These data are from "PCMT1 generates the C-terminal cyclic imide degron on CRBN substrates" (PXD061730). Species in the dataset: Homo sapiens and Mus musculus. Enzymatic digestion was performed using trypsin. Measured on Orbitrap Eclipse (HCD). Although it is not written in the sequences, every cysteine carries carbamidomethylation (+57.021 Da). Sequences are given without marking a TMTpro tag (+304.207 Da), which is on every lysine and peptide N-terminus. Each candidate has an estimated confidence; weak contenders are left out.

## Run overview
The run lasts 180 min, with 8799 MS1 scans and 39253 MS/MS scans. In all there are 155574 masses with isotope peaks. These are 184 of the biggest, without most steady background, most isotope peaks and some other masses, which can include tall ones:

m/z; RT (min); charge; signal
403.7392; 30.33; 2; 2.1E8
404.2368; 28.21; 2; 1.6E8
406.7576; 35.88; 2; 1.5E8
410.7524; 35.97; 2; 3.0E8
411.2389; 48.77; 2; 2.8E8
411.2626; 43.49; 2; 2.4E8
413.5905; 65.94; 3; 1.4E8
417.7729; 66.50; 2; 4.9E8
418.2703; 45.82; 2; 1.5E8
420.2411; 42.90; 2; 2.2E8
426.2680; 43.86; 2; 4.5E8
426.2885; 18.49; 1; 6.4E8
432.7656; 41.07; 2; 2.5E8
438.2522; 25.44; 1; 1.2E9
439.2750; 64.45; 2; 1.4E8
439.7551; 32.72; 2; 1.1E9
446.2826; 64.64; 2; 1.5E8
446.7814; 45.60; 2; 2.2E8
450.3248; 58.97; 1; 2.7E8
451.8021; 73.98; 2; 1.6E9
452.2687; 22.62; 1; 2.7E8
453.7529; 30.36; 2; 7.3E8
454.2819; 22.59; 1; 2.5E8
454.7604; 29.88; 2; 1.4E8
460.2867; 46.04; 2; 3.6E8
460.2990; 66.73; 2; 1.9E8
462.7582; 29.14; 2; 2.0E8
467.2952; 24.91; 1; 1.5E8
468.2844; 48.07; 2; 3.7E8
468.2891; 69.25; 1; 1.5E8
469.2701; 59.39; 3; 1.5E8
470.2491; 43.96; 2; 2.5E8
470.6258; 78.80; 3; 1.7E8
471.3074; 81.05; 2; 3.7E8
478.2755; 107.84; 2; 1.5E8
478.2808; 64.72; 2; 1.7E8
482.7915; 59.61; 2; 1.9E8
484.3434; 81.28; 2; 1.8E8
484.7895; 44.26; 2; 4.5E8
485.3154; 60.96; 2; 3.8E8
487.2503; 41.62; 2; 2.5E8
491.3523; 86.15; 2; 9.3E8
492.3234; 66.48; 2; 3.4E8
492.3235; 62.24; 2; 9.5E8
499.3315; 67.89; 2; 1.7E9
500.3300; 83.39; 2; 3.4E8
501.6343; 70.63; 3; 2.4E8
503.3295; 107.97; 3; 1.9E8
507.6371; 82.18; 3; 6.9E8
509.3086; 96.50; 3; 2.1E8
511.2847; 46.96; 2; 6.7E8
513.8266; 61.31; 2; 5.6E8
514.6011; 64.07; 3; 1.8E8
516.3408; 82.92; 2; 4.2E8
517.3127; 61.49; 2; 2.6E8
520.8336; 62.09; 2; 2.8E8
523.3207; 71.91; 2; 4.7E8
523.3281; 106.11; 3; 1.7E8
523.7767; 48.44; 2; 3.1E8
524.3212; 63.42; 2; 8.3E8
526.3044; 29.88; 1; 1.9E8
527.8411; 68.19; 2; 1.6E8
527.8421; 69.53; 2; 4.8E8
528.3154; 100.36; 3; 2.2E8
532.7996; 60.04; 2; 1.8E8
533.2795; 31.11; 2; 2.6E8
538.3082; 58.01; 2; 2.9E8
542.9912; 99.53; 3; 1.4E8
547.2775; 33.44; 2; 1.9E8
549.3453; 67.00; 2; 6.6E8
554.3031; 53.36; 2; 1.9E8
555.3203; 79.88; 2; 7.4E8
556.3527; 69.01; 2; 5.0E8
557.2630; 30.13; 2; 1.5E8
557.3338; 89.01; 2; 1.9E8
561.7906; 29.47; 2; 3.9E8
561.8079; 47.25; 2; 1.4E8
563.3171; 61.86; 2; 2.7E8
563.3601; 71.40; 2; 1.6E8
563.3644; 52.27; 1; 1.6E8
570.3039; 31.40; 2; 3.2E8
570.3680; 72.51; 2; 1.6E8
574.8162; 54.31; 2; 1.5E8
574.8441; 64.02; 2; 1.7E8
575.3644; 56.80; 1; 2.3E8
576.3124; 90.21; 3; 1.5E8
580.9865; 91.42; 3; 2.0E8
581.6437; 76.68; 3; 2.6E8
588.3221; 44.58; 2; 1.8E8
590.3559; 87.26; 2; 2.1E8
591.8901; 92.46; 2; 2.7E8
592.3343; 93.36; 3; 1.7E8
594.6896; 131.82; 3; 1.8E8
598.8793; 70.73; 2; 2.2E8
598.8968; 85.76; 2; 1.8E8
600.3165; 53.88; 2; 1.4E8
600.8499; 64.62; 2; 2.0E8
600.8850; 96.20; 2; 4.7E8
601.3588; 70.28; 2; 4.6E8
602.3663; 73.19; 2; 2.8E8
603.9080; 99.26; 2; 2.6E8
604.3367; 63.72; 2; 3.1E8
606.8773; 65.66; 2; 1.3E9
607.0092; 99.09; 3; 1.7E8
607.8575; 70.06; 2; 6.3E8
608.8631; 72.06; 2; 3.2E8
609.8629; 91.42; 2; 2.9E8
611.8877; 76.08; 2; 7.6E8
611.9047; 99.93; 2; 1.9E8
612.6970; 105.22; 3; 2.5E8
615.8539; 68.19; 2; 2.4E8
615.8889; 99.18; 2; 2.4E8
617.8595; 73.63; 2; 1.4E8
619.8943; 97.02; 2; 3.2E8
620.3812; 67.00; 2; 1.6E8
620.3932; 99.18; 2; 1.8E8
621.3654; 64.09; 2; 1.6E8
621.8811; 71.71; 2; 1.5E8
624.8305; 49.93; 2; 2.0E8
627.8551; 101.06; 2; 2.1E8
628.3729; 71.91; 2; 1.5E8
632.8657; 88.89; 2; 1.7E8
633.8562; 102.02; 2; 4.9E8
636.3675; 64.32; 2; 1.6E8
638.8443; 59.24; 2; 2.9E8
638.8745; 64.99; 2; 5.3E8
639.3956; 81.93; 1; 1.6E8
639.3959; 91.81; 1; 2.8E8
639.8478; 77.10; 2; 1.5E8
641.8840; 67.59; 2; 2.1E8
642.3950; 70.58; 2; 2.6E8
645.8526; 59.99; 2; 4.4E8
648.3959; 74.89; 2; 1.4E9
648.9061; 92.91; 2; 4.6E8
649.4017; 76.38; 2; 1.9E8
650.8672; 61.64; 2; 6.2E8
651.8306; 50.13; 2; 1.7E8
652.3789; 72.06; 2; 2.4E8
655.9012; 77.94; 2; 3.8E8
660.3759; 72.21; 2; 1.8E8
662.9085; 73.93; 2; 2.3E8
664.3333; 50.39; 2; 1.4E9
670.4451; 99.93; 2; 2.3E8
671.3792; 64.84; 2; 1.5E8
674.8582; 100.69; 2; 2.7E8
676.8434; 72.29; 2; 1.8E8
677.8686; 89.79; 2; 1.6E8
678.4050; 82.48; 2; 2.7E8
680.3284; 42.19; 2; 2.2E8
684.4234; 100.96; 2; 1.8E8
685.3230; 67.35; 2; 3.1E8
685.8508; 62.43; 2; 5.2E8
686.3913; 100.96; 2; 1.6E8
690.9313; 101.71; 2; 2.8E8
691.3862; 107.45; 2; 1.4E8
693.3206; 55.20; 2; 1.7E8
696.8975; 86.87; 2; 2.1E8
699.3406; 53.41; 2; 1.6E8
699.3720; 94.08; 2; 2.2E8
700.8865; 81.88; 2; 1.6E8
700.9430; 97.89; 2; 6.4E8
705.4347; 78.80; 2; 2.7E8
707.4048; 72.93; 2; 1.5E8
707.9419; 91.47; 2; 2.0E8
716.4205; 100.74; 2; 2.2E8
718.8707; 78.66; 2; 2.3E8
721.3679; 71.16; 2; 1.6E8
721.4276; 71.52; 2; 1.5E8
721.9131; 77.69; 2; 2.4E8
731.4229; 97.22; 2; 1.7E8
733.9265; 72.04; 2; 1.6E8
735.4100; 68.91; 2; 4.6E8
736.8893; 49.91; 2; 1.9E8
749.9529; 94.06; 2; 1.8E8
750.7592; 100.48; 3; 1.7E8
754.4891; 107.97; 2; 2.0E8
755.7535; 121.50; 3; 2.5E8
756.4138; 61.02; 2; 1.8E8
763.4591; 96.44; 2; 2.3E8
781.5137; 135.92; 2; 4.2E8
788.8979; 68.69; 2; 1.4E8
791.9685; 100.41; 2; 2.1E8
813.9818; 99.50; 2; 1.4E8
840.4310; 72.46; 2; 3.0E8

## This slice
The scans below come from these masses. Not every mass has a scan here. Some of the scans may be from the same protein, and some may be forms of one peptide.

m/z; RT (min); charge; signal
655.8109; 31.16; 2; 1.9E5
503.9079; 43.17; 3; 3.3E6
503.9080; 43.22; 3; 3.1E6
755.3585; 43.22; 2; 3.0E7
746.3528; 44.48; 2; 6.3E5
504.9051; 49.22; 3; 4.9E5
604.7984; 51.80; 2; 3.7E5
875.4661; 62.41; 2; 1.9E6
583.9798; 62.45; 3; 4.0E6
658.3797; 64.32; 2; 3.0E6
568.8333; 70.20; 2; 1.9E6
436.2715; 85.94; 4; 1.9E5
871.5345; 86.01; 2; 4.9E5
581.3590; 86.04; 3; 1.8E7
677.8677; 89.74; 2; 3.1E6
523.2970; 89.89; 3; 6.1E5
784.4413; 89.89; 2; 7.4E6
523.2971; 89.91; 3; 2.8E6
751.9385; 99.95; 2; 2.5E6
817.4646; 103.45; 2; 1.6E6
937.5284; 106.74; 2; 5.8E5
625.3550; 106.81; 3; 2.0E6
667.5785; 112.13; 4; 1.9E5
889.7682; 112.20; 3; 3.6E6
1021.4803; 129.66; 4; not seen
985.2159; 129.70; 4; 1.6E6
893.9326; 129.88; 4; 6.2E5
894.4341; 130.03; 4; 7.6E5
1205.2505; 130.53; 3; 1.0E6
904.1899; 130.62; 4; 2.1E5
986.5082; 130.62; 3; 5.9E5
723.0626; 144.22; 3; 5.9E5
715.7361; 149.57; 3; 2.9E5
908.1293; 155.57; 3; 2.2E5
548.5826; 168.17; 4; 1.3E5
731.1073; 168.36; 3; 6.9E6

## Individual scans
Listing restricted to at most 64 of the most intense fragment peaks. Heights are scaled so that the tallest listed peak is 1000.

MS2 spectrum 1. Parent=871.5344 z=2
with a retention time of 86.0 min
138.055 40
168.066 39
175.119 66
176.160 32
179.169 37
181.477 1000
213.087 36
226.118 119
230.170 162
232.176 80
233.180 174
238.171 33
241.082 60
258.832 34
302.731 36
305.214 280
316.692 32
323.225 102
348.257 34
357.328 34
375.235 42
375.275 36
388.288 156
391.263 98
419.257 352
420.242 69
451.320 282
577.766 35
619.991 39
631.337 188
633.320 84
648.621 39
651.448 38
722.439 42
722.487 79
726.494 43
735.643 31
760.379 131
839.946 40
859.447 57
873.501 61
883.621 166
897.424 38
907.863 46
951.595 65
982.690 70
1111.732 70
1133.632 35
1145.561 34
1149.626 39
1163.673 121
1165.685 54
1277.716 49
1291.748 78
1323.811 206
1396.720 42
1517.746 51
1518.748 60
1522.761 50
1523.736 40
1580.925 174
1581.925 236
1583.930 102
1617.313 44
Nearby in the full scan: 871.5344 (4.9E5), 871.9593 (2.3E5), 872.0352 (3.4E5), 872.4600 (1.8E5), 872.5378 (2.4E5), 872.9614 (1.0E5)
Identified fragments: 451.320 -> y(1) +K, 883.621 -> y(2) +K, 982.690 -> y(3) +V, 1111.732 -> y(4) +E, 1323.811 -> y(6) +PD, 419.257 -> b(1) +N, 631.337 -> b(3) +PD, 760.379 -> b(4) +E, 859.447 -> b(5) +V, 1291.748 -> b(6) +K, 391.263 -> a(1), 873.501 -> int(PDEVK), 305.214 -> intact tag
Proposed peptide: NPDEVKK, 0.95

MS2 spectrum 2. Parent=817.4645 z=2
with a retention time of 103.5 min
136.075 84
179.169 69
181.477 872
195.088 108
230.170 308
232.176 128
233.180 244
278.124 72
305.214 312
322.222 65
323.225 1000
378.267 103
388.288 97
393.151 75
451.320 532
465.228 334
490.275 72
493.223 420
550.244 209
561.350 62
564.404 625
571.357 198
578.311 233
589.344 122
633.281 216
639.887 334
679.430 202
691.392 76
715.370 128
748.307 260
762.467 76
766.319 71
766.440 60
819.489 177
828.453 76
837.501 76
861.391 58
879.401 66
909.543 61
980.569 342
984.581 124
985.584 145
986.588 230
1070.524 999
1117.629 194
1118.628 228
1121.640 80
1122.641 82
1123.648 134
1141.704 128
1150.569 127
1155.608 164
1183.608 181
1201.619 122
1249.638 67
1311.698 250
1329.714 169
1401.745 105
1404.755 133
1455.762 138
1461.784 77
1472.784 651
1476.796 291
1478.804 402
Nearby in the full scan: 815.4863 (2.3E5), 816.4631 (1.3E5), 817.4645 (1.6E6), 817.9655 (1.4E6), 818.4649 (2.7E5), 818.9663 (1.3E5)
Identified fragments: none made
Proposed peptide: no peptide assigned

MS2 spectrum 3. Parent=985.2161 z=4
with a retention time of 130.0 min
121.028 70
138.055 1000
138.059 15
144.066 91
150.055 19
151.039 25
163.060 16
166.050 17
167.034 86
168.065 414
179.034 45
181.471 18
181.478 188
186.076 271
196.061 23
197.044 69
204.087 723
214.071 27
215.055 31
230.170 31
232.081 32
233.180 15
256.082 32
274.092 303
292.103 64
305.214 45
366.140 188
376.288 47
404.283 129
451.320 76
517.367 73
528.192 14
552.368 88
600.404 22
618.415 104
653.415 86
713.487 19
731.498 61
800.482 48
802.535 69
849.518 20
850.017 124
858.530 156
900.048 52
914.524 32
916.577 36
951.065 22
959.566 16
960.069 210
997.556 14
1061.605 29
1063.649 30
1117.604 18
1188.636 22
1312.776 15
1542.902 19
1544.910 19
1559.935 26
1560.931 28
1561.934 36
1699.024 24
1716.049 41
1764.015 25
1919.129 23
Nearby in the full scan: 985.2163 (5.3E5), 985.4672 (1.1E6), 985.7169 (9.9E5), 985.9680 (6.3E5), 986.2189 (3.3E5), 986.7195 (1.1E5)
Identified fragments: 451.320 -> y(1) +K, 552.368 -> y(2) +T, 653.415 -> y(3) +T, 800.482 -> y(4) +F, 914.524 -> y(5) +N, 1312.776 -> y(9), 404.283 -> b(1) +V, 517.367 -> b(2) +L, 618.415 -> b(3) +T, 731.498 -> b(4) +L, 802.535 -> b(5) +A, 916.577 -> b(6) +N, 1063.649 -> b(7) +F, 600.404 -> b(3)-H2O, 713.487 -> b(4)-H2O, 376.288 -> a(1), 138.055 -> HexNAc fragment oxonium, 144.066 -> HexNAc fragment oxonium, 168.065 -> HexNAc-2H2O oxonium, 186.076 -> HexNAc-H2O oxonium, 204.087 -> HexNAc oxonium, 274.092 -> NeuAc-H2O oxonium, 292.103 -> NeuAc oxonium, 366.140 -> HexHexNAc oxonium, 528.192 -> Hex2HexNAc oxonium, 858.530 -> Y0(2+), 960.069 -> Y1(2+), 1061.605 -> Y2(2+), 1716.049 -> Y0, 1919.129 -> Y1, 305.214 -> intact tag
Proposed peptide: VLTLANFTTK with an N-glycan of about 2222 Da, composition not settled, 0.90

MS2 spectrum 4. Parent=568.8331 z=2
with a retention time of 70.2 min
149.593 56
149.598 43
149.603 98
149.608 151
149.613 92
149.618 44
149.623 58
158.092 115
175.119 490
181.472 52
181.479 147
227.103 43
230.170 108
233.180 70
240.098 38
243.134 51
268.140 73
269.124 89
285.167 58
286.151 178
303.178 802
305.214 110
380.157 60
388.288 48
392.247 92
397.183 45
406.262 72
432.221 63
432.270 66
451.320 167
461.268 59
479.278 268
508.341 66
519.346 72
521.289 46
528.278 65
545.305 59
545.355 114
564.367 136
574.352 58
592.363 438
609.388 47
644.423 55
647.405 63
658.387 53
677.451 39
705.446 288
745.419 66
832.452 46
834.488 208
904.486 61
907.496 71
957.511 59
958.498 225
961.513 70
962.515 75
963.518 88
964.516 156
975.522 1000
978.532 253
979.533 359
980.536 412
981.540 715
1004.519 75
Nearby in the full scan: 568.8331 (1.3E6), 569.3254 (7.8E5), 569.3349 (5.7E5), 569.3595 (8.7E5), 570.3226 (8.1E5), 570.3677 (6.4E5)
Identified fragments: 175.119 -> y(1) +R, 303.178 -> y(2) +Q, 432.221 -> y(3) +E, 545.305 -> y(4) +L, 658.387 -> y(5) +L, 745.419 -> y(6) +S, 392.247 -> b(1) +S, 479.278 -> b(2) +S, 592.363 -> b(3) +L, 705.446 -> b(4) +L, 834.488 -> b(5) +E, 158.092 -> y(1)-NH3, 285.167 -> y(2)-H2O, 286.151 -> y(2)-NH3, 528.278 -> y(4)-NH3, 461.268 -> b(2)-H2O, 574.352 -> b(3)-H2O, 564.367 -> a(3), 677.451 -> a(4), 305.214 -> intact tag
Proposed peptide: SSLLEQR, 0.85; or SSILEQR, 0.15
These differ only by I and L, which have the same mass.

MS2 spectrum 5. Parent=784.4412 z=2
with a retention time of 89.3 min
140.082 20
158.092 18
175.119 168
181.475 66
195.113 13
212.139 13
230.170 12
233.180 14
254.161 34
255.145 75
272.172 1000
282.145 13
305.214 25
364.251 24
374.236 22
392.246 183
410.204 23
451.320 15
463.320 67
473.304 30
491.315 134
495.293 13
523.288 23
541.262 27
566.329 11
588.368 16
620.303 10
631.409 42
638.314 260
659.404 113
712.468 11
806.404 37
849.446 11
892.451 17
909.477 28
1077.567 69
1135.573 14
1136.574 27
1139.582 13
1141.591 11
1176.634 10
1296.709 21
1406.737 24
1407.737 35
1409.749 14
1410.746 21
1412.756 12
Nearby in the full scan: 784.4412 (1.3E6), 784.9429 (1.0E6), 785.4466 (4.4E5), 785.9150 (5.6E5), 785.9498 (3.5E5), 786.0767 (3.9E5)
Identified fragments: 175.119 -> y(1) +R, 272.172 -> y(2) +P, 909.477 -> y(8), 1077.567 -> y(10) +PA, 1176.634 -> y(11) +V, 392.246 -> b(1) +S, 491.315 -> b(2) +V, 588.368 -> b(3) +P, 659.404 -> b(4) +A, 1296.709 -> b(10), 158.092 -> y(1)-NH3, 254.161 -> y(2)-H2O, 255.145 -> y(2)-NH3, 892.451 -> y(8)-NH3, 473.304 -> b(2)-H2O, 364.251 -> a(1), 463.320 -> a(2), 631.409 -> a(4), 195.113 -> int(PP), 282.145 -> int(PPS), 410.204 -> int(PPSQ), 523.288 -> int(PPSQL), 541.262 -> int(PSQLD), 638.314 -> int(PPSQLD), 305.214 -> intact tag
Proposed peptide: SVPAPPSQLDPR, 0.99

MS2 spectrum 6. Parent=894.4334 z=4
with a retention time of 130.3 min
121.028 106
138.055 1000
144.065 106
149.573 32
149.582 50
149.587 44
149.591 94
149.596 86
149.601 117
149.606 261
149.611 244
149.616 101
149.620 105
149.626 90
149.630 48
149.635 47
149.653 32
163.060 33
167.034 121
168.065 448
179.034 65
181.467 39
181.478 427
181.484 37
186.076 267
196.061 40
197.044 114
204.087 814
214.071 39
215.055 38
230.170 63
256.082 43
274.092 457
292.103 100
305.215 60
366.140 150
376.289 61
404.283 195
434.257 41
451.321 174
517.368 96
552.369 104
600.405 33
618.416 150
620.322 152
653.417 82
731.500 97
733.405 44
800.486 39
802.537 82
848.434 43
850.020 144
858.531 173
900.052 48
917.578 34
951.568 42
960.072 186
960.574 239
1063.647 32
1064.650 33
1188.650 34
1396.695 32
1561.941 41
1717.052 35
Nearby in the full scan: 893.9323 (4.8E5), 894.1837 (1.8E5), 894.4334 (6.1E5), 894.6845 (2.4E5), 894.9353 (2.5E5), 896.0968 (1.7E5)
Identified fragments: 451.321 -> y(1) +K, 552.369 -> y(2) +T, 653.417 -> y(3) +T, 800.486 -> y(4) +F, 404.283 -> b(1) +V, 517.368 -> b(2) +L, 618.416 -> b(3) +T, 731.500 -> b(4) +L, 802.537 -> b(5) +A, 1063.647 -> b(7) +NF, 600.405 -> b(3)-H2O, 376.289 -> a(1), 138.055 -> HexNAc fragment oxonium, 144.065 -> HexNAc fragment oxonium, 168.065 -> HexNAc-2H2O oxonium, 186.076 -> HexNAc-H2O oxonium, 204.087 -> HexNAc oxonium, 366.140 -> HexHexNAc oxonium, 858.531 -> Y0(2+), 960.072 -> Y1(2+), 305.215 -> intact tag, 960.574 -> Y1(2+) isotope, 1064.650 -> b(7) isotope
Proposed peptide: VLTLANFTTK carrying about 1858 Da of N-glycan of unsettled composition, taking the precursor as the M+1 isotope peak, 0.90

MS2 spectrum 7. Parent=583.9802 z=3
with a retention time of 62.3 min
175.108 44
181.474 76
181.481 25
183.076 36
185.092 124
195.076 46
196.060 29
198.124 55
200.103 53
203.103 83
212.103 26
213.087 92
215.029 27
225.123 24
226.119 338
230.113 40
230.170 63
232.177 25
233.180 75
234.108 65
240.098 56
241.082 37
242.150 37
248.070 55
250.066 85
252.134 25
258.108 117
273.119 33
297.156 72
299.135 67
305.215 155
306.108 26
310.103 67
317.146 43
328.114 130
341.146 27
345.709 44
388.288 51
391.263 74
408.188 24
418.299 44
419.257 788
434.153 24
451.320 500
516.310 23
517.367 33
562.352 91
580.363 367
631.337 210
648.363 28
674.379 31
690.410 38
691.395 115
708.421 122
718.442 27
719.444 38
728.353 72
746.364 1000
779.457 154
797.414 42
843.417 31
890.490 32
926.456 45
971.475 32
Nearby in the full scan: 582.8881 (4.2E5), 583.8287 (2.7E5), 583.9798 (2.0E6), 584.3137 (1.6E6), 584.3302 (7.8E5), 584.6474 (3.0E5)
Identified fragments: 451.320 -> y(1) +K, 580.363 -> y(2) +E, 708.421 -> y(3) +Q, 779.457 -> y(4) +A, 419.257 -> b(1) +N, 516.310 -> b(2) +P, 631.337 -> b(3) +D, 746.364 -> b(4) +D, 843.417 -> b(5) +P, 971.475 -> b(6) +Q, 562.352 -> y(2)-H2O, 690.410 -> y(3)-H2O, 691.395 -> y(3)-NH3, 345.709 -> y(3)-H2O(2+), 890.490 -> y(5)-NH3, 728.353 -> b(4)-H2O, 391.263 -> a(1), 185.092 -> int(PD-CO), 198.124 -> int(PQ-CO), 200.103 -> int(QA), 213.087 -> int(PD), 226.119 -> int(PQ), 230.113 -> int(QE-CO), 240.098 -> int(QE-H2O), 258.108 -> int(QE), 297.156 -> int(PQA), 328.114 -> int(PDD), 341.146 -> int(DPQ), 305.215 -> intact tag
Proposed peptide: NPDDPQAQEK, 0.99

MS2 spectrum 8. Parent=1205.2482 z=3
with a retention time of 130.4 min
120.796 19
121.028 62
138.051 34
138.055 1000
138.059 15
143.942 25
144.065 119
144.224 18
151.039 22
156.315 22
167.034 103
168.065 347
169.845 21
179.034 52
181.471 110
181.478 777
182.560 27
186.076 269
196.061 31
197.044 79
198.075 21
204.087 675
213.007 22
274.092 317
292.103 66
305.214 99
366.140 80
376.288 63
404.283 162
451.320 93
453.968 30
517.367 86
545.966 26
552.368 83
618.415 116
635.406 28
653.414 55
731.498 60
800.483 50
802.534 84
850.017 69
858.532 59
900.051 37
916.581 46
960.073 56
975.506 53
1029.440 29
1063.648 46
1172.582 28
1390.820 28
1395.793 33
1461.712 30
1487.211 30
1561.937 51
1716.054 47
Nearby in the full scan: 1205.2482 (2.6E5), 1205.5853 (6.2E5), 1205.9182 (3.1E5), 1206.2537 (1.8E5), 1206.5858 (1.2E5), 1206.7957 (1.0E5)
Identified fragments: 451.320 -> y(1) +K, 552.368 -> y(2) +T, 653.414 -> y(3) +T, 800.483 -> y(4) +F, 404.283 -> b(1) +V, 517.367 -> b(2) +L, 618.415 -> b(3) +T, 731.498 -> b(4) +L, 802.534 -> b(5) +A, 916.581 -> b(6) +N, 1063.648 -> b(7) +F, 635.406 -> y(3)-H2O, 376.288 -> a(1), 138.055 -> HexNAc fragment oxonium, 144.065 -> HexNAc fragment oxonium, 168.065 -> HexNAc-2H2O oxonium, 186.076 -> HexNAc-H2O oxonium, 204.087 -> HexNAc oxonium, 274.092 -> NeuAc-H2O oxonium, 292.103 -> NeuAc oxonium, 366.140 -> HexHexNAc oxonium, 858.532 -> Y0(2+), 960.073 -> Y1(2+), 1716.054 -> Y0, 305.214 -> intact tag
Proposed peptide: VLTLANFTTK plus an N-glycan near 1898 Da; its composition is open, 0.90

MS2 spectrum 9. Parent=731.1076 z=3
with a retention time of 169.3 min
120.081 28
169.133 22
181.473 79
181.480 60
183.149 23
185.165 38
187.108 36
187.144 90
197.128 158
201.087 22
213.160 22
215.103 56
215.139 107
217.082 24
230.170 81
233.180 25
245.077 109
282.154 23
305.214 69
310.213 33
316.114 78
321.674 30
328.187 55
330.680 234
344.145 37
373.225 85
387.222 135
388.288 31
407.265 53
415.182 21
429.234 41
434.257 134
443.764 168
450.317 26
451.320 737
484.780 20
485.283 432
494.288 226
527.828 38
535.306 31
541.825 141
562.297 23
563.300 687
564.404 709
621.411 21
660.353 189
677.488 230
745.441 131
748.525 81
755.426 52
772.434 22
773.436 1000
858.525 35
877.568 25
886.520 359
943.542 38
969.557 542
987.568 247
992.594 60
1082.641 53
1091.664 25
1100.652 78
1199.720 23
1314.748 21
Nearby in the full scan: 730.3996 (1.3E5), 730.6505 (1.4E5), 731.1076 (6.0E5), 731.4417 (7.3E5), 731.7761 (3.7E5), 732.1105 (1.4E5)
Identified fragments: 451.320 -> y(1) +K, 564.404 -> y(2) +I, 677.488 -> y(3) +I, 748.525 -> y(4) +A, 877.568 -> y(5) +E, 992.594 -> y(6) +D, 1091.664 -> y(7) +V, 434.257 -> b(1) +E, 563.300 -> b(2) +E, 660.353 -> b(3) +P, 773.436 -> b(4) +I, 886.520 -> b(5) +L, 987.568 -> b(6) +T, 1100.652 -> b(7) +L, 1199.720 -> b(8) +V, 1314.748 -> b(9) +D, 755.426 -> b(4)-H2O, 969.557 -> b(6)-H2O, 1082.641 -> b(7)-H2O, 535.306 -> a(2), 745.441 -> a(4), 858.525 -> a(5), 185.165 -> int(LV-CO), 187.108 -> int(VD-CO), 187.144 -> int(LT-CO), 197.128 -> int(LT-H2O), 201.087 -> int(EA), 213.160 -> int(LV), 215.103 -> int(VD), 215.139 -> int(LT), 217.082 -> int(DE-CO), 245.077 -> int(DE), 316.114 -> int(DEA), 328.187 -> int(LVD), 344.145 -> int(VDE), 415.182 -> int(VDEA), 429.234 -> int(TLVD), 305.214 -> intact tag
Proposed peptide: EEPILTLVDEAIIK, 0.99

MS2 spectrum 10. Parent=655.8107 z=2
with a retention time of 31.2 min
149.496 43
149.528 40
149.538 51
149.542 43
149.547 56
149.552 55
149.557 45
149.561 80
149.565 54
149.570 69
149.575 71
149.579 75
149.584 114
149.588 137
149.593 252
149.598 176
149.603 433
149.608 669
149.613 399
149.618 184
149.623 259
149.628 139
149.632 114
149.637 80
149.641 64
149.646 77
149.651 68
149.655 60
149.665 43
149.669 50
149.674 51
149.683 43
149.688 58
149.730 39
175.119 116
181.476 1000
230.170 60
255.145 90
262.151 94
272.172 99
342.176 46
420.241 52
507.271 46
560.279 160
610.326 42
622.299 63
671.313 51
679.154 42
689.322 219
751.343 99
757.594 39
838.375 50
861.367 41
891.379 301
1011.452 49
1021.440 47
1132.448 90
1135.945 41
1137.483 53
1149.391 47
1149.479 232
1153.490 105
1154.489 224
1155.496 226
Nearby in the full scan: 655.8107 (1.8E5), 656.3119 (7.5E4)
Identified fragments: 175.119 -> y(1) +R, 272.172 -> y(2) +P, 560.279 -> y(5) +SNS, 689.322 -> y(6) +E, 891.379 -> y(8) +SD, 420.241 -> b(1) +D, 507.271 -> b(2) +S, 622.299 -> b(3) +D, 751.343 -> b(4) +E, 838.375 -> b(5) +S, 255.145 -> y(2)-NH3, 342.176 -> y(3)-NH3, 671.313 -> y(6)-H2O, 1021.440 -> b(7)-H2O
Proposed peptide: DSDESNSPR, 0.99

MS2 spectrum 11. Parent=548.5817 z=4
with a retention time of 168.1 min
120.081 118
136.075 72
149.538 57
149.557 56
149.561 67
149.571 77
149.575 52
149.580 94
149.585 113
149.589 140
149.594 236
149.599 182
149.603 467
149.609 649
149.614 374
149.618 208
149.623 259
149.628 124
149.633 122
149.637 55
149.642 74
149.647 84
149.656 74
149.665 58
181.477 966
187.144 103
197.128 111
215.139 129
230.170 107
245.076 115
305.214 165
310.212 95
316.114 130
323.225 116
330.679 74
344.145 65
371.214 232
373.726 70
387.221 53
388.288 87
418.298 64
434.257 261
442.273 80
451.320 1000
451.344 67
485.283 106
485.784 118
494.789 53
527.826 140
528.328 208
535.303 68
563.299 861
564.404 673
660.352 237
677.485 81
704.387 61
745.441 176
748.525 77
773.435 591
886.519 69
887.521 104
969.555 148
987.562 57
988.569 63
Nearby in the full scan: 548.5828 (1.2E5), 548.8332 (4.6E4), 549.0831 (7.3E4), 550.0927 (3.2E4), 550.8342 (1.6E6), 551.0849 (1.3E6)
The same neutral mass as scan 9, in a different charge state. Recurring here: that scan's b(3), b(4), b(5), b(6), y(1), y(2), y(3) and y(4).
Identified fragments: 451.320 -> y(1) +K, 564.404 -> y(2) +I, 677.485 -> y(3) +I, 748.525 -> y(4) +A, 434.257 -> b(1) +E, 563.299 -> b(2) +E, 660.352 -> b(3) +P, 773.435 -> b(4) +I, 886.519 -> b(5) +L, 987.562 -> b(6) +T, 969.555 -> b(6)-H2O, 535.303 -> a(2), 745.441 -> a(4), 316.114 -> int(DEA), 344.145 -> int(VDE), 305.214 -> intact tag, 988.569 -> b(6) isotope
Proposed peptide: EEPILTLVDEAIIK, 0.99

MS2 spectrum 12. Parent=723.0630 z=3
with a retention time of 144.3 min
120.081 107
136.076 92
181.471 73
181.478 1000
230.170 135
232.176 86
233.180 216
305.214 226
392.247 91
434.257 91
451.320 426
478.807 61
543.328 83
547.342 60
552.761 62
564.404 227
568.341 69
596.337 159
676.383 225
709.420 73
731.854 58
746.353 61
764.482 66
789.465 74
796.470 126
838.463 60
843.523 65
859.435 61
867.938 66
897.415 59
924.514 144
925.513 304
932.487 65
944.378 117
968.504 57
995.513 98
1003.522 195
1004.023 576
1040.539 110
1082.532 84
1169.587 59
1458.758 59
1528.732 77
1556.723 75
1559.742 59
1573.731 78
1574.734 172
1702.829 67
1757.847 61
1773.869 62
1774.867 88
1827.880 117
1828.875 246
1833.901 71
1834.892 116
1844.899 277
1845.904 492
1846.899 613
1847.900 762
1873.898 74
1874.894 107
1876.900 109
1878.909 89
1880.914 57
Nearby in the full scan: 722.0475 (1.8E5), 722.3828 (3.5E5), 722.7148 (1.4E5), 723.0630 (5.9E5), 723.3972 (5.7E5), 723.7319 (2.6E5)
Identified fragments: none made
Proposed peptide: none found

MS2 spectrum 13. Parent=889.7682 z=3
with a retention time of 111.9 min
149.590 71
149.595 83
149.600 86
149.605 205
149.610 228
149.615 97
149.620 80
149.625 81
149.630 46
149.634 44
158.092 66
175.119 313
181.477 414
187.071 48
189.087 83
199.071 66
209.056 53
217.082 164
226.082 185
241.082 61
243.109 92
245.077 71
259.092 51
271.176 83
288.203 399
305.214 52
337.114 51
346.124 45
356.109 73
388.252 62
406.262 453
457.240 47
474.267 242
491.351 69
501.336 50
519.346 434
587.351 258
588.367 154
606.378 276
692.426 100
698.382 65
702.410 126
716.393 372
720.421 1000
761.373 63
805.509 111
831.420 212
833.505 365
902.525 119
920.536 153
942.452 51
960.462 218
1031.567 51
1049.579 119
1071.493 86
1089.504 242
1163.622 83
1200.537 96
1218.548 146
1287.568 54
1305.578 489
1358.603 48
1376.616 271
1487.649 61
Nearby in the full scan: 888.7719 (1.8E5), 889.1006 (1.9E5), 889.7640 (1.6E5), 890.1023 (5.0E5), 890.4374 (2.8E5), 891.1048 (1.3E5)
Identified fragments: 175.119 -> y(1) +R, 288.203 -> y(2) +L, 474.267 -> y(4) +GE, 587.351 -> y(5) +L, 716.393 -> y(6) +E, 831.420 -> y(7) +D, 960.462 -> y(8) +E, 1089.504 -> y(9) +E, 1218.548 -> y(10) +E, 1305.578 -> y(11) +S, 1376.616 -> y(12) +A, 406.262 -> b(1) +T, 519.346 -> b(2) +I, 606.378 -> b(3) +S, 720.421 -> b(4) +N, 833.505 -> b(5) +L, 920.536 -> b(6) +S, 1049.579 -> b(7) +E, 1163.622 -> b(8) +N, 158.092 -> y(1)-NH3, 271.176 -> y(2)-NH3, 457.240 -> y(4)-NH3, 698.382 -> y(6)-H2O, 942.452 -> y(8)-H2O, 1071.493 -> y(9)-H2O, 1200.537 -> y(10)-H2O, 1287.568 -> y(11)-H2O, 1358.603 -> y(12)-H2O, 1487.649 -> y(13)-NH3, 501.336 -> b(2)-H2O, 588.367 -> b(3)-H2O, 702.410 -> b(4)-H2O, 902.525 -> b(6)-H2O, 1031.567 -> b(7)-H2O, 491.351 -> a(2), 692.426 -> a(4), 805.509 -> a(5), 187.071 -> int(GE), 189.087 -> int(SE-CO), 199.071 -> int(SE-H2O), 217.082 -> int(SE), 241.082 -> int(EE-H2O), 243.109 -> int(NQ), 245.077 -> int(ED), 259.092 -> int(EE), 346.124 -> int(SEE), 305.214 -> intact tag
Proposed peptide: TISNLSENQASEEEDELGELR, 0.99

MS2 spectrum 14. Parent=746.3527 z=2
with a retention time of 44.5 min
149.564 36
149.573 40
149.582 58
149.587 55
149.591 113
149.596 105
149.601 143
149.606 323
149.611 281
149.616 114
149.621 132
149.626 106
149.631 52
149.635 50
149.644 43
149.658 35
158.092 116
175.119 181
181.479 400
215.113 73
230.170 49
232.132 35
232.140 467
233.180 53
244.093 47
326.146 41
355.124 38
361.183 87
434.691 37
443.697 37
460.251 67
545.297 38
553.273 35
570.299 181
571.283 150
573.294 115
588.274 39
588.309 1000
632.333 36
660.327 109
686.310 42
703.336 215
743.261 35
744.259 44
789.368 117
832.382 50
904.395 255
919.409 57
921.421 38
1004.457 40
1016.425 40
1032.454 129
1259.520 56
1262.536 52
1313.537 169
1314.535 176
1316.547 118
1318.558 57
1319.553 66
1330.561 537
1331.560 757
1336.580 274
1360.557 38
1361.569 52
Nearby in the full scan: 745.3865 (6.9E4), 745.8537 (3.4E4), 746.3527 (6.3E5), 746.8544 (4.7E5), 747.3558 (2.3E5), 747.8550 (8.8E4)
Identified fragments: 175.119 -> y(1) +R, 232.140 -> y(2) +G, 361.183 -> y(3) +E, 460.251 -> y(4) +V, 588.309 -> y(5) +Q, 703.336 -> y(6) +D, 832.382 -> y(7) +E, 919.409 -> y(8) +S, 573.294 -> b(3) +D(-h2o)GN, 660.327 -> b(4) +S, 789.368 -> b(5) +E, 904.395 -> b(6) +D, 1032.454 -> b(7) +Q, 158.092 -> y(1)-NH3, 215.113 -> y(2)-NH3, 570.299 -> y(5)-H2O, 571.283 -> y(5)-NH3, 686.310 -> y(6)-NH3, 1016.425 -> y(9)-NH3, 545.297 -> a(3), 632.333 -> a(4), 1004.457 -> a(7), 244.093 -> int(DQ)
Proposed peptide: D(-h2o)GNSEDQVEGR, 0.90

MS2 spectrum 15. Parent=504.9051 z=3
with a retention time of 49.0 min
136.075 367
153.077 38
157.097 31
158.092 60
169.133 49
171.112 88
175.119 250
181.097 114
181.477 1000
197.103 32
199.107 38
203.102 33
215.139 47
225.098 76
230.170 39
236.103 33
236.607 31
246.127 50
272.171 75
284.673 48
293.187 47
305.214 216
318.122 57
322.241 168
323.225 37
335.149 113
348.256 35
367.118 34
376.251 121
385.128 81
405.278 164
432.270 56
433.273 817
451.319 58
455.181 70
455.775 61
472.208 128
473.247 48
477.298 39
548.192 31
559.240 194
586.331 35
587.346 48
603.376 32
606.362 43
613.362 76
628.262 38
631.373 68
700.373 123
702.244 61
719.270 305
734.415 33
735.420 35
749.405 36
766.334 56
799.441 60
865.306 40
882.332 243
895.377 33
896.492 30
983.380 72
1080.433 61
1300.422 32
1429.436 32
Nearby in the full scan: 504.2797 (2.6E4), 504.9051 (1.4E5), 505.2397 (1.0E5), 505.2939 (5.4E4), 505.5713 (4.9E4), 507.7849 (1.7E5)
Identified fragments: 175.119 -> y(1) +R, 335.149 -> y(2) +C, 472.208 -> y(3) +H, 236.607 -> y(3)(2+), 559.240 -> y(4) +S, 719.270 -> y(5) +C, 882.332 -> y(6) +Y, 983.380 -> y(7) +T, 1080.433 -> y(8) +P, 433.273 -> b(1) +Q, 631.373 -> b(3) +PT, 158.092 -> y(1)-NH3, 318.122 -> y(2)-NH3, 455.181 -> y(3)-NH3, 702.244 -> y(5)-NH3, 865.306 -> y(6)-NH3, 613.362 -> b(3)-H2O, 405.278 -> a(1), 603.376 -> a(3), 171.112 -> int(PT-CO), 181.097 -> int(PT-H2O), 197.103 -> int(SH-CO), 199.107 -> int(PT), 225.098 -> int(SH), 367.118 -> int(CSH-H2O), 385.128 -> int(CSH), 548.192 -> int(YCSH), 136.075 -> immonium Y, 305.214 -> intact tag
Proposed peptide: QPTYCSHCR, 0.99

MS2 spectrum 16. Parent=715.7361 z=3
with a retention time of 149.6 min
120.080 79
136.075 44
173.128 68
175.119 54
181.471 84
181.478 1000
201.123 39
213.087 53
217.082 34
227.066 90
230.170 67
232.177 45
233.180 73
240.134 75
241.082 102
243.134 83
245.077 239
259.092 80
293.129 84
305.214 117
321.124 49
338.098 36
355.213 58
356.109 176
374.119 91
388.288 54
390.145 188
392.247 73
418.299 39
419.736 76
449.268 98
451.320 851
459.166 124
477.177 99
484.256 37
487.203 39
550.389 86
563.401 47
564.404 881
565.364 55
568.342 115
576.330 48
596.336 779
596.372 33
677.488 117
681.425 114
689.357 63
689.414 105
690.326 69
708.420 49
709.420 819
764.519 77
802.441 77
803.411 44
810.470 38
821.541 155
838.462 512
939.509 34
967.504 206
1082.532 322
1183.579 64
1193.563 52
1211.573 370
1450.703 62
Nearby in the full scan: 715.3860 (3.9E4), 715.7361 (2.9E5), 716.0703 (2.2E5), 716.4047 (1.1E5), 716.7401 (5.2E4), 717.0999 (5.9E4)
Identified fragments: 451.320 -> y(1) +K, 564.404 -> y(2) +L, 677.488 -> y(3) +I, 764.519 -> y(4) +S, 821.541 -> y(5) +G, 392.247 -> b(1) +S, 449.268 -> b(2) +G, 596.336 -> b(3) +F, 709.420 -> b(4) +I, 838.462 -> b(5) +E, 967.504 -> b(6) +E, 1082.532 -> b(7) +D, 1211.573 -> b(8) +E, 1193.563 -> b(8)-H2O, 1450.703 -> b(11)-H2O, 568.342 -> a(3), 681.425 -> a(4), 810.470 -> a(5), 939.509 -> a(6), 1183.579 -> a(8), 173.128 -> int(SI-CO), 201.123 -> int(SI), 217.082 -> int(ED-CO), 227.066 -> int(ED-H2O), 241.082 -> int(EE-H2O), 243.134 -> int(IE), 245.077 -> int(ED), 259.092 -> int(EE), 356.109 -> int(EED-H2O), 374.119 -> int(EED), 487.203 -> int(IEED), 120.080 -> immonium F, 305.214 -> intact tag
Proposed peptide: SGFIEEDELGSILK, 0.99

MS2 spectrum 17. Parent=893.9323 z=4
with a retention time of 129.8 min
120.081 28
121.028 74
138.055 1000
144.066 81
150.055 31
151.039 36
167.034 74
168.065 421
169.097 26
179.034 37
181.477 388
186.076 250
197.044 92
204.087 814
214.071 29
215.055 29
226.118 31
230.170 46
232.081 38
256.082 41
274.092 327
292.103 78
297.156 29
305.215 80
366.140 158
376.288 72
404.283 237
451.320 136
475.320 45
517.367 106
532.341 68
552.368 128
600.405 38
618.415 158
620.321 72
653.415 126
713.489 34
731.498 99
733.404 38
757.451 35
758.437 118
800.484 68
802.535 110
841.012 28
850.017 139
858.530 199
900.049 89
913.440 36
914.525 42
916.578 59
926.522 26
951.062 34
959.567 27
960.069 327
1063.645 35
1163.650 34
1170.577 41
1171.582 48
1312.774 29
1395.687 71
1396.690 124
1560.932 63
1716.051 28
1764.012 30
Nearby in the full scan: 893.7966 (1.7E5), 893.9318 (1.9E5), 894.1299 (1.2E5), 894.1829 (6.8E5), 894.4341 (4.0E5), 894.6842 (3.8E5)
Identified fragments: 451.320 -> y(1) +K, 552.368 -> y(2) +T, 653.415 -> y(3) +T, 800.484 -> y(4) +F, 914.525 -> y(5) +N, 1312.774 -> y(9), 404.283 -> b(1) +V, 517.367 -> b(2) +L, 618.415 -> b(3) +T, 731.498 -> b(4) +L, 802.535 -> b(5) +A, 916.578 -> b(6) +N, 1063.645 -> b(7) +F, 600.405 -> b(3)-H2O, 713.489 -> b(4)-H2O, 376.288 -> a(1), 138.055 -> HexNAc fragment oxonium, 144.066 -> HexNAc fragment oxonium, 168.065 -> HexNAc-2H2O oxonium, 186.076 -> HexNAc-H2O oxonium, 204.087 -> HexNAc oxonium, 274.092 -> NeuAc-H2O oxonium, 292.103 -> NeuAc oxonium, 366.140 -> HexHexNAc oxonium, 858.530 -> Y0(2+), 960.069 -> Y1(2+), 1716.051 -> Y0, 120.081 -> immonium F, 305.215 -> intact tag
Proposed peptide: VLTLANFTTK carrying about 1857 Da of N-glycan of unsettled composition, 0.90

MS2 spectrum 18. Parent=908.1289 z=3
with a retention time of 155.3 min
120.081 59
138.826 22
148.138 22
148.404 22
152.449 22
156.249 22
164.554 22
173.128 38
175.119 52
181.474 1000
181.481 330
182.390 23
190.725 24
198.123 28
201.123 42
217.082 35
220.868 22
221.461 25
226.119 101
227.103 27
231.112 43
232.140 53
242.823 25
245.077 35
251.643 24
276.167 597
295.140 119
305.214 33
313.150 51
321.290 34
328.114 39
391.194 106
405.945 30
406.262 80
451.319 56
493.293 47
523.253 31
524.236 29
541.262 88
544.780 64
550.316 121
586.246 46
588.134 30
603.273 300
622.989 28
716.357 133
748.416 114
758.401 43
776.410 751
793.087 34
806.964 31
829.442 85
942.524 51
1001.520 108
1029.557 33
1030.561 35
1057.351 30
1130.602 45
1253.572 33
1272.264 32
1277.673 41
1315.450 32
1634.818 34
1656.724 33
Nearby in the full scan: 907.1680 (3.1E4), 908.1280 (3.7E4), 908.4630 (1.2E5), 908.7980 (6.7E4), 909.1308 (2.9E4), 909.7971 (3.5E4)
Identified fragments: 175.119 -> y(1) +R, 276.167 -> y(2) +T, 391.194 -> y(3) +D, 603.273 -> y(5) +PD, 716.357 -> y(6) +I, 829.442 -> y(7) +L, 942.524 -> y(8) +L, 1029.557 -> y(9) +S, 1130.602 -> y(10) +T, 1277.673 -> y(11) +F, 1634.818 -> y(14) +LDE, 406.262 -> b(1) +T, 493.293 -> b(2) +S, 550.316 -> b(3) +G, 776.410 -> b(5) +PE, 1001.520 -> b(7) +PQ, 586.246 -> y(5)-NH3, 758.401 -> b(5)-H2O, 748.416 -> a(5), 173.128 -> int(SL-CO), 198.123 -> int(PQ-CO), 201.123 -> int(SL), 217.082 -> int(DT), 226.119 -> int(PQ), 227.103 -> int(PE), 245.077 -> int(DE), 295.140 -> int(PQS-H2O), 313.150 -> int(PQS), 328.114 -> int(PDD), 541.262 -> int(PQSLD), 120.081 -> immonium F, 305.214 -> intact tag, 1030.561 -> y(9) isotope
Proposed peptide: TSGPEPQSLDEFTSLLIPDDTR, 0.99

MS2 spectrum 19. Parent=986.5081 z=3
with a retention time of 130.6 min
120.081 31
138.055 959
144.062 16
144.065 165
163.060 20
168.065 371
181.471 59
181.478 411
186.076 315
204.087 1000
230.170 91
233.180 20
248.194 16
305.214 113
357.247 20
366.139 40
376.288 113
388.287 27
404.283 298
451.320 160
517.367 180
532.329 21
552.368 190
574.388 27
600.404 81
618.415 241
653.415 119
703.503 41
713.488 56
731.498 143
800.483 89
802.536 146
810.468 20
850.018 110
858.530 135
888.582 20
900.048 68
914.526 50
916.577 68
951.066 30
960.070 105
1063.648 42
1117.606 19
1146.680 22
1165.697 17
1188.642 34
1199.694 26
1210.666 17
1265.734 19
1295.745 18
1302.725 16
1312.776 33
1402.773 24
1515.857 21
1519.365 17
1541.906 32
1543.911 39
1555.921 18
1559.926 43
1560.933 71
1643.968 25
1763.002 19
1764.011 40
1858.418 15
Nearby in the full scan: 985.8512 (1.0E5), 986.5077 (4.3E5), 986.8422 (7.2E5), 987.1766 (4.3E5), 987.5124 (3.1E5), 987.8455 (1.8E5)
Identified fragments: 451.320 -> y(1) +K, 552.368 -> y(2) +T, 653.415 -> y(3) +T, 800.483 -> y(4) +F, 914.526 -> y(5) +N, 1199.694 -> y(8) +TLA, 1312.776 -> y(9) +L, 404.283 -> b(1) +V, 517.367 -> b(2) +L, 618.415 -> b(3) +T, 731.498 -> b(4) +L, 802.536 -> b(5) +A, 916.577 -> b(6) +N, 1063.648 -> b(7) +F, 1265.734 -> b(9) +TT, 1295.745 -> y(9)-NH3, 600.404 -> b(3)-H2O, 713.488 -> b(4)-H2O, 1146.680 -> b(8)-H2O, 376.288 -> a(1), 703.503 -> a(4), 888.582 -> a(6), 138.055 -> HexNAc fragment oxonium, 144.065 -> HexNAc fragment oxonium, 168.065 -> HexNAc-2H2O oxonium, 186.076 -> HexNAc-H2O oxonium, 204.087 -> HexNAc oxonium, 366.139 -> HexHexNAc oxonium, 858.530 -> Y0(2+), 960.070 -> Y1(2+), 120.081 -> immonium F, 305.214 -> intact tag
Proposed peptide: VLTLANFTTK carrying about 1241 Da of N-glycan of unsettled composition, 0.90

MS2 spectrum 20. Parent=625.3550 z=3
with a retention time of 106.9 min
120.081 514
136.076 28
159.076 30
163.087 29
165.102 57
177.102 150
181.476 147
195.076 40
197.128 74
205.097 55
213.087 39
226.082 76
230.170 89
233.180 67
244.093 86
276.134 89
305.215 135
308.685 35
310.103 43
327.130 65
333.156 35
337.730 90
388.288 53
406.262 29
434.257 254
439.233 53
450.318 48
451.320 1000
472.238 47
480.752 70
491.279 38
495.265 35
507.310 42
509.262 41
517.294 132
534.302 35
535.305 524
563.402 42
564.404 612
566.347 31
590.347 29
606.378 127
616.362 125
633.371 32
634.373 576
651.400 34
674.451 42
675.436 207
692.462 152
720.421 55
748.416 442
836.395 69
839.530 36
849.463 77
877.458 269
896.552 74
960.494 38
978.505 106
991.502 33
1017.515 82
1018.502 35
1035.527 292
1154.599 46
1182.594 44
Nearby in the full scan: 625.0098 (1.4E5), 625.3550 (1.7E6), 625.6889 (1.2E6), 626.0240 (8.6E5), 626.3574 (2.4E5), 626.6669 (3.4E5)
Identified fragments: 451.320 -> y(1) +K, 564.404 -> y(2) +L, 692.462 -> y(3) +Q, 839.530 -> y(4) +F, 896.552 -> y(5) +G, 434.257 -> b(1) +E, 535.305 -> b(2) +T, 634.373 -> b(3) +V, 748.416 -> b(4) +N, 877.458 -> b(5) +E, 978.505 -> b(6) +T, 1035.527 -> b(7) +G, 1182.594 -> b(8) +F, 674.451 -> y(3)-H2O, 675.436 -> y(3)-NH3, 517.294 -> b(2)-H2O, 616.362 -> b(3)-H2O, 960.494 -> b(6)-H2O, 1017.515 -> b(7)-H2O, 1018.502 -> b(7)-NH3, 406.262 -> a(1), 507.310 -> a(2), 606.378 -> a(3), 720.421 -> a(4), 849.463 -> a(5), 1154.599 -> a(8), 159.076 -> int(TG), 177.102 -> int(GF-CO), 205.097 -> int(GF), 226.082 -> int(NE-H2O), 244.093 -> int(NE), 276.134 -> int(FQ), 333.156 -> int(GFQ), 120.081 -> immonium F, 305.215 -> intact tag
Proposed peptide: ETVNETGFQLK, 0.99

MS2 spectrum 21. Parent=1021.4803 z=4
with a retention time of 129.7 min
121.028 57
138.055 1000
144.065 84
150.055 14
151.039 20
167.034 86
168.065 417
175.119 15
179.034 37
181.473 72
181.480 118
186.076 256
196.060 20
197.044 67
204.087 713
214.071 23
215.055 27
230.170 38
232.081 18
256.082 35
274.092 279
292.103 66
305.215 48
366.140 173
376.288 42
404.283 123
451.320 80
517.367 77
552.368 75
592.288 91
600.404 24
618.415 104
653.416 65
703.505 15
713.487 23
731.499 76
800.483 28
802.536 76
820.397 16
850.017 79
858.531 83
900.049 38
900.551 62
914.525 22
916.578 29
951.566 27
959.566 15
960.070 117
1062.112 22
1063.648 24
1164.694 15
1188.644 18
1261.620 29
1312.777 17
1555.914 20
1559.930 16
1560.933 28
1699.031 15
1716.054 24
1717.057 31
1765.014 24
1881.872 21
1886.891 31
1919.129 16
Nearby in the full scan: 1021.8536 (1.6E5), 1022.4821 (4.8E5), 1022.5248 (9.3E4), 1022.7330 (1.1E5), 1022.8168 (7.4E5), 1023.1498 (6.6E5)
Identified fragments: 451.320 -> y(1) +K, 552.368 -> y(2) +T, 653.416 -> y(3) +T, 800.483 -> y(4) +F, 914.525 -> y(5) +N, 1312.777 -> y(9), 404.283 -> b(1) +V, 517.367 -> b(2) +L, 618.415 -> b(3) +T, 731.499 -> b(4) +L, 802.536 -> b(5) +A, 916.578 -> b(6) +N, 1063.648 -> b(7) +F, 1164.694 -> b(8) +T, 600.404 -> b(3)-H2O, 713.487 -> b(4)-H2O, 376.288 -> a(1), 703.505 -> a(4), 138.055 -> HexNAc fragment oxonium, 144.065 -> HexNAc fragment oxonium, 168.065 -> HexNAc-2H2O oxonium, 186.076 -> HexNAc-H2O oxonium, 204.087 -> HexNAc oxonium, 274.092 -> NeuAc-H2O oxonium, 292.103 -> NeuAc oxonium, 366.140 -> HexHexNAc oxonium, 858.531 -> Y0(2+), 960.070 -> Y1(2+), 1716.054 -> Y0, 1919.129 -> Y1, 305.215 -> intact tag, 1717.057 -> Y0 isotope
Proposed peptide: VLTLAN(HexNAc4Hex6NeuAc2)FTTK, 0.90

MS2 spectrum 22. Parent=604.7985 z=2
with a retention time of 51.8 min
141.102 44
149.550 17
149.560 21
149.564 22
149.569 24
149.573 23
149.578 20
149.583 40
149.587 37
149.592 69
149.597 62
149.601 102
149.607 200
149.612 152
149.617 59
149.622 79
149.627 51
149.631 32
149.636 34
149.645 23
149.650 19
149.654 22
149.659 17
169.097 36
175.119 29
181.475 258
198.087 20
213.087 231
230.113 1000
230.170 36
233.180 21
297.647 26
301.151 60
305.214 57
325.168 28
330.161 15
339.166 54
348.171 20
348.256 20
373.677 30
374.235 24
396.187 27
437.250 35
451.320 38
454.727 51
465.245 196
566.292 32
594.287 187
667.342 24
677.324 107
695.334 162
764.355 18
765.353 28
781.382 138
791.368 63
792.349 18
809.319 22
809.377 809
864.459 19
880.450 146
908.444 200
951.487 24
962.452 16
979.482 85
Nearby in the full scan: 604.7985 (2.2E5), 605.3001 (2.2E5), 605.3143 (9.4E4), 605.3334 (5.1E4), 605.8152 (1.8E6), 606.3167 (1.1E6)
Identified fragments: 230.113 -> y(2) +PN, 301.151 -> y(3) +A, 465.245 -> b(1) +C, 594.287 -> b(2) +E, 695.334 -> b(3) +T, 809.377 -> b(4) +N, 908.444 -> b(5) +V, 979.482 -> b(6) +A, 213.087 -> y(2)-NH3, 677.324 -> b(3)-H2O, 791.368 -> b(4)-H2O, 792.349 -> b(4)-NH3, 962.452 -> b(6)-NH3, 437.250 -> a(1), 566.292 -> a(2), 667.342 -> a(3), 781.382 -> a(4), 880.450 -> a(5), 951.487 -> a(6), 141.102 -> int(AP-CO), 169.097 -> int(AP), 305.214 -> intact tag
Proposed peptide: CETNVAPN, 0.99

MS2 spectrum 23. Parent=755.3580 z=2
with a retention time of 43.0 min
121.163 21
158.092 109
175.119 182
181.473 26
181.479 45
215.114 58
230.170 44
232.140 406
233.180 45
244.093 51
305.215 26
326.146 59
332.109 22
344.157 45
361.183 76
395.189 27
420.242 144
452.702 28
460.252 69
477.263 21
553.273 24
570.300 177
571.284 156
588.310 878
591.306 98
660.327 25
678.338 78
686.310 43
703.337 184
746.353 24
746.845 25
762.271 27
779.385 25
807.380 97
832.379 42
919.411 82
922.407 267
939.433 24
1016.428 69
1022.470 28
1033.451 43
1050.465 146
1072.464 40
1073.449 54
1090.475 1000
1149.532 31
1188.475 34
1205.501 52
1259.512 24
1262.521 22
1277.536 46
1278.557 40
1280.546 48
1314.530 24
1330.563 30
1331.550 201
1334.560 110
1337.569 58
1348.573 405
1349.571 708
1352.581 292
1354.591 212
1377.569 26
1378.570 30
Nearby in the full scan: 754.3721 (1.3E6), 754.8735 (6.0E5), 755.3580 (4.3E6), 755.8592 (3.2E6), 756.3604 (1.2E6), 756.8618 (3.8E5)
Relative to scan 14, this peptide measures about 18.01 Da heavier. Shared peaks include scan 14's y(1), y(2), y(3), y(4), y(5), y(6), y(7) and y(8). Moved by the same mass: scan 14's b(3) to 591.306, b(4) to 678.338, b(5) to 807.380, b(6) to 922.407, b(7) to 1050.465.
Identified fragments: 175.119 -> y(1) +R, 232.140 -> y(2) +G, 361.183 -> y(3) +E, 460.252 -> y(4) +V, 588.310 -> y(5) +Q, 703.337 -> y(6) +D, 832.379 -> y(7) +E, 919.411 -> y(8) +S, 1033.451 -> y(9) +N, 1090.475 -> y(10) +G, 420.242 -> b(1) +D, 477.263 -> b(2) +G, 591.306 -> b(3) +N, 678.338 -> b(4) +S, 807.380 -> b(5) +E, 922.407 -> b(6) +D, 1050.465 -> b(7) +Q, 1149.532 -> b(8) +V, 158.092 -> y(1)-NH3, 215.114 -> y(2)-NH3, 344.157 -> y(3)-NH3, 570.300 -> y(5)-H2O, 571.284 -> y(5)-NH3, 686.310 -> y(6)-NH3, 1016.428 -> y(9)-NH3, 1072.464 -> y(10)-H2O, 1073.449 -> y(10)-NH3, 660.327 -> b(4)-H2O, 779.385 -> a(5), 1022.470 -> a(7), 746.353 -> precursor-H2O(2+), 746.845 -> precursor-NH3(2+), 244.093 -> int(DQ), 332.109 -> int(SED), 305.215 -> intact tag
Proposed peptide: DGNSEDQVEGR, 0.99

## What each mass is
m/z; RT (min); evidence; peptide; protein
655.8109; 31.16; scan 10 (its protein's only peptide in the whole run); DSDESNSPR; Pde8b (rests on one peptide)
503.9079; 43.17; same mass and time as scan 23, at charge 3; DGNSEDQVEGR; Ppp1r1b
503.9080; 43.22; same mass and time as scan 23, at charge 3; DGNSEDQVEGR; Ppp1r1b
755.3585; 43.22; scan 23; DGNSEDQVEGR; Ppp1r1b
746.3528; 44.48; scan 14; D(-h2o)GNSEDQVEGR; Ppp1r1b
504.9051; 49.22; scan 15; QPTYCSHCR; Prkce (or a close relative)
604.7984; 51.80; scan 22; CETNVAPN; Prkce
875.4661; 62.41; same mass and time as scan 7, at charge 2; NPDDPQAQEK; Dnajb11
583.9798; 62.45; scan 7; NPDDPQAQEK; Dnajb11
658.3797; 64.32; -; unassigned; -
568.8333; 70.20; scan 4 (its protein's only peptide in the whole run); SSLLEQR; Ythdf2 (or a close relative) (rests on one peptide)
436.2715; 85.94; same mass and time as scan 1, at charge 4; NPDEVKK; Pvalb
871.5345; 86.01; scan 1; NPDEVKK; Pvalb
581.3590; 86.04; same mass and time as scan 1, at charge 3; NPDEVKK; Pvalb
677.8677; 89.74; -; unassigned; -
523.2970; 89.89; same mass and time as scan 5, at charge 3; SVPAPPSQLDPR; Ppp1r1b
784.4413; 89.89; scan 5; SVPAPPSQLDPR; Ppp1r1b
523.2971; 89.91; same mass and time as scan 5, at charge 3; SVPAPPSQLDPR; Ppp1r1b
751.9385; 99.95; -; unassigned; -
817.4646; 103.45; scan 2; unassigned; -
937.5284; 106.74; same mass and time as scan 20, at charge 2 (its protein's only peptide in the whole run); ETVNETGFQLK; Snx4 (rests on one peptide)
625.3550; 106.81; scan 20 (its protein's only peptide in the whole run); ETVNETGFQLK; Snx4 (rests on one peptide)
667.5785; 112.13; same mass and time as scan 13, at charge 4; TISNLSENQASEEEDELGELR; Ppp1r1b
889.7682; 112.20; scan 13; TISNLSENQASEEEDELGELR; Ppp1r1b
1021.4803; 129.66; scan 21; VLTLAN(HexNAc4Hex6NeuAc2)FTTK; Thy1
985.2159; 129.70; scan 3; VLTLANFTTK with an N-glycan of about 2222 Da, composition not settled; Thy1
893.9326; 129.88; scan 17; VLTLANFTTK carrying about 1857 Da of N-glycan of unsettled composition; Thy1
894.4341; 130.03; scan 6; VLTLANFTTK plus an N-glycan near 1858 Da; its composition is open, taking the precursor as the M+1 isotope peak; Thy1
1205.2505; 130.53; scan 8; VLTLANFTTK, glycosylated (about 1898 Da of glycan, composition uncertain); Thy1
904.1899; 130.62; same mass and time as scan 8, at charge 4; VLTLANFTTK, glycosylated (about 1898 Da of glycan, composition uncertain); Thy1
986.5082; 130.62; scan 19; VLTLANFTTK plus an N-glycan near 1241 Da; its composition is open; Thy1
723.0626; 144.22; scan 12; unassigned; -
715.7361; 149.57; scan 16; SGFIEEDELGSILK; Pvalb
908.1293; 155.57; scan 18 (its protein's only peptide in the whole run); TSGPEPQSLDEFTSLLIPDDTR; Herc2 (rests on one peptide)
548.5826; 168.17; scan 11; EEPILTLVDEAIIK; Prkce
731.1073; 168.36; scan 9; EEPILTLVDEAIIK; Prkce

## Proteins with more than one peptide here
- Scans 1 and 16: 2 peptides of Parvalbumin alpha (Pvalb, P32848). These scans cover residues 40-46 and 56-69 of its 110 residues.
- Scans 5, 13, 14 and 23: 3 peptides of Protein phosphatase 1 regulatory subunit 1B (Ppp1r1b, Q60829). These scans cover residues 12-23, 87-107 and 168-178 of its 194 residues.
- Scans 9, 11, 15 and 22: 3 peptides of Protein kinase C epsilon type (Prkce, P16054). These scans cover residues 179-187, 284-291 and 705-718 of its 737 residues. 1 of the peptides could also come from a close relative.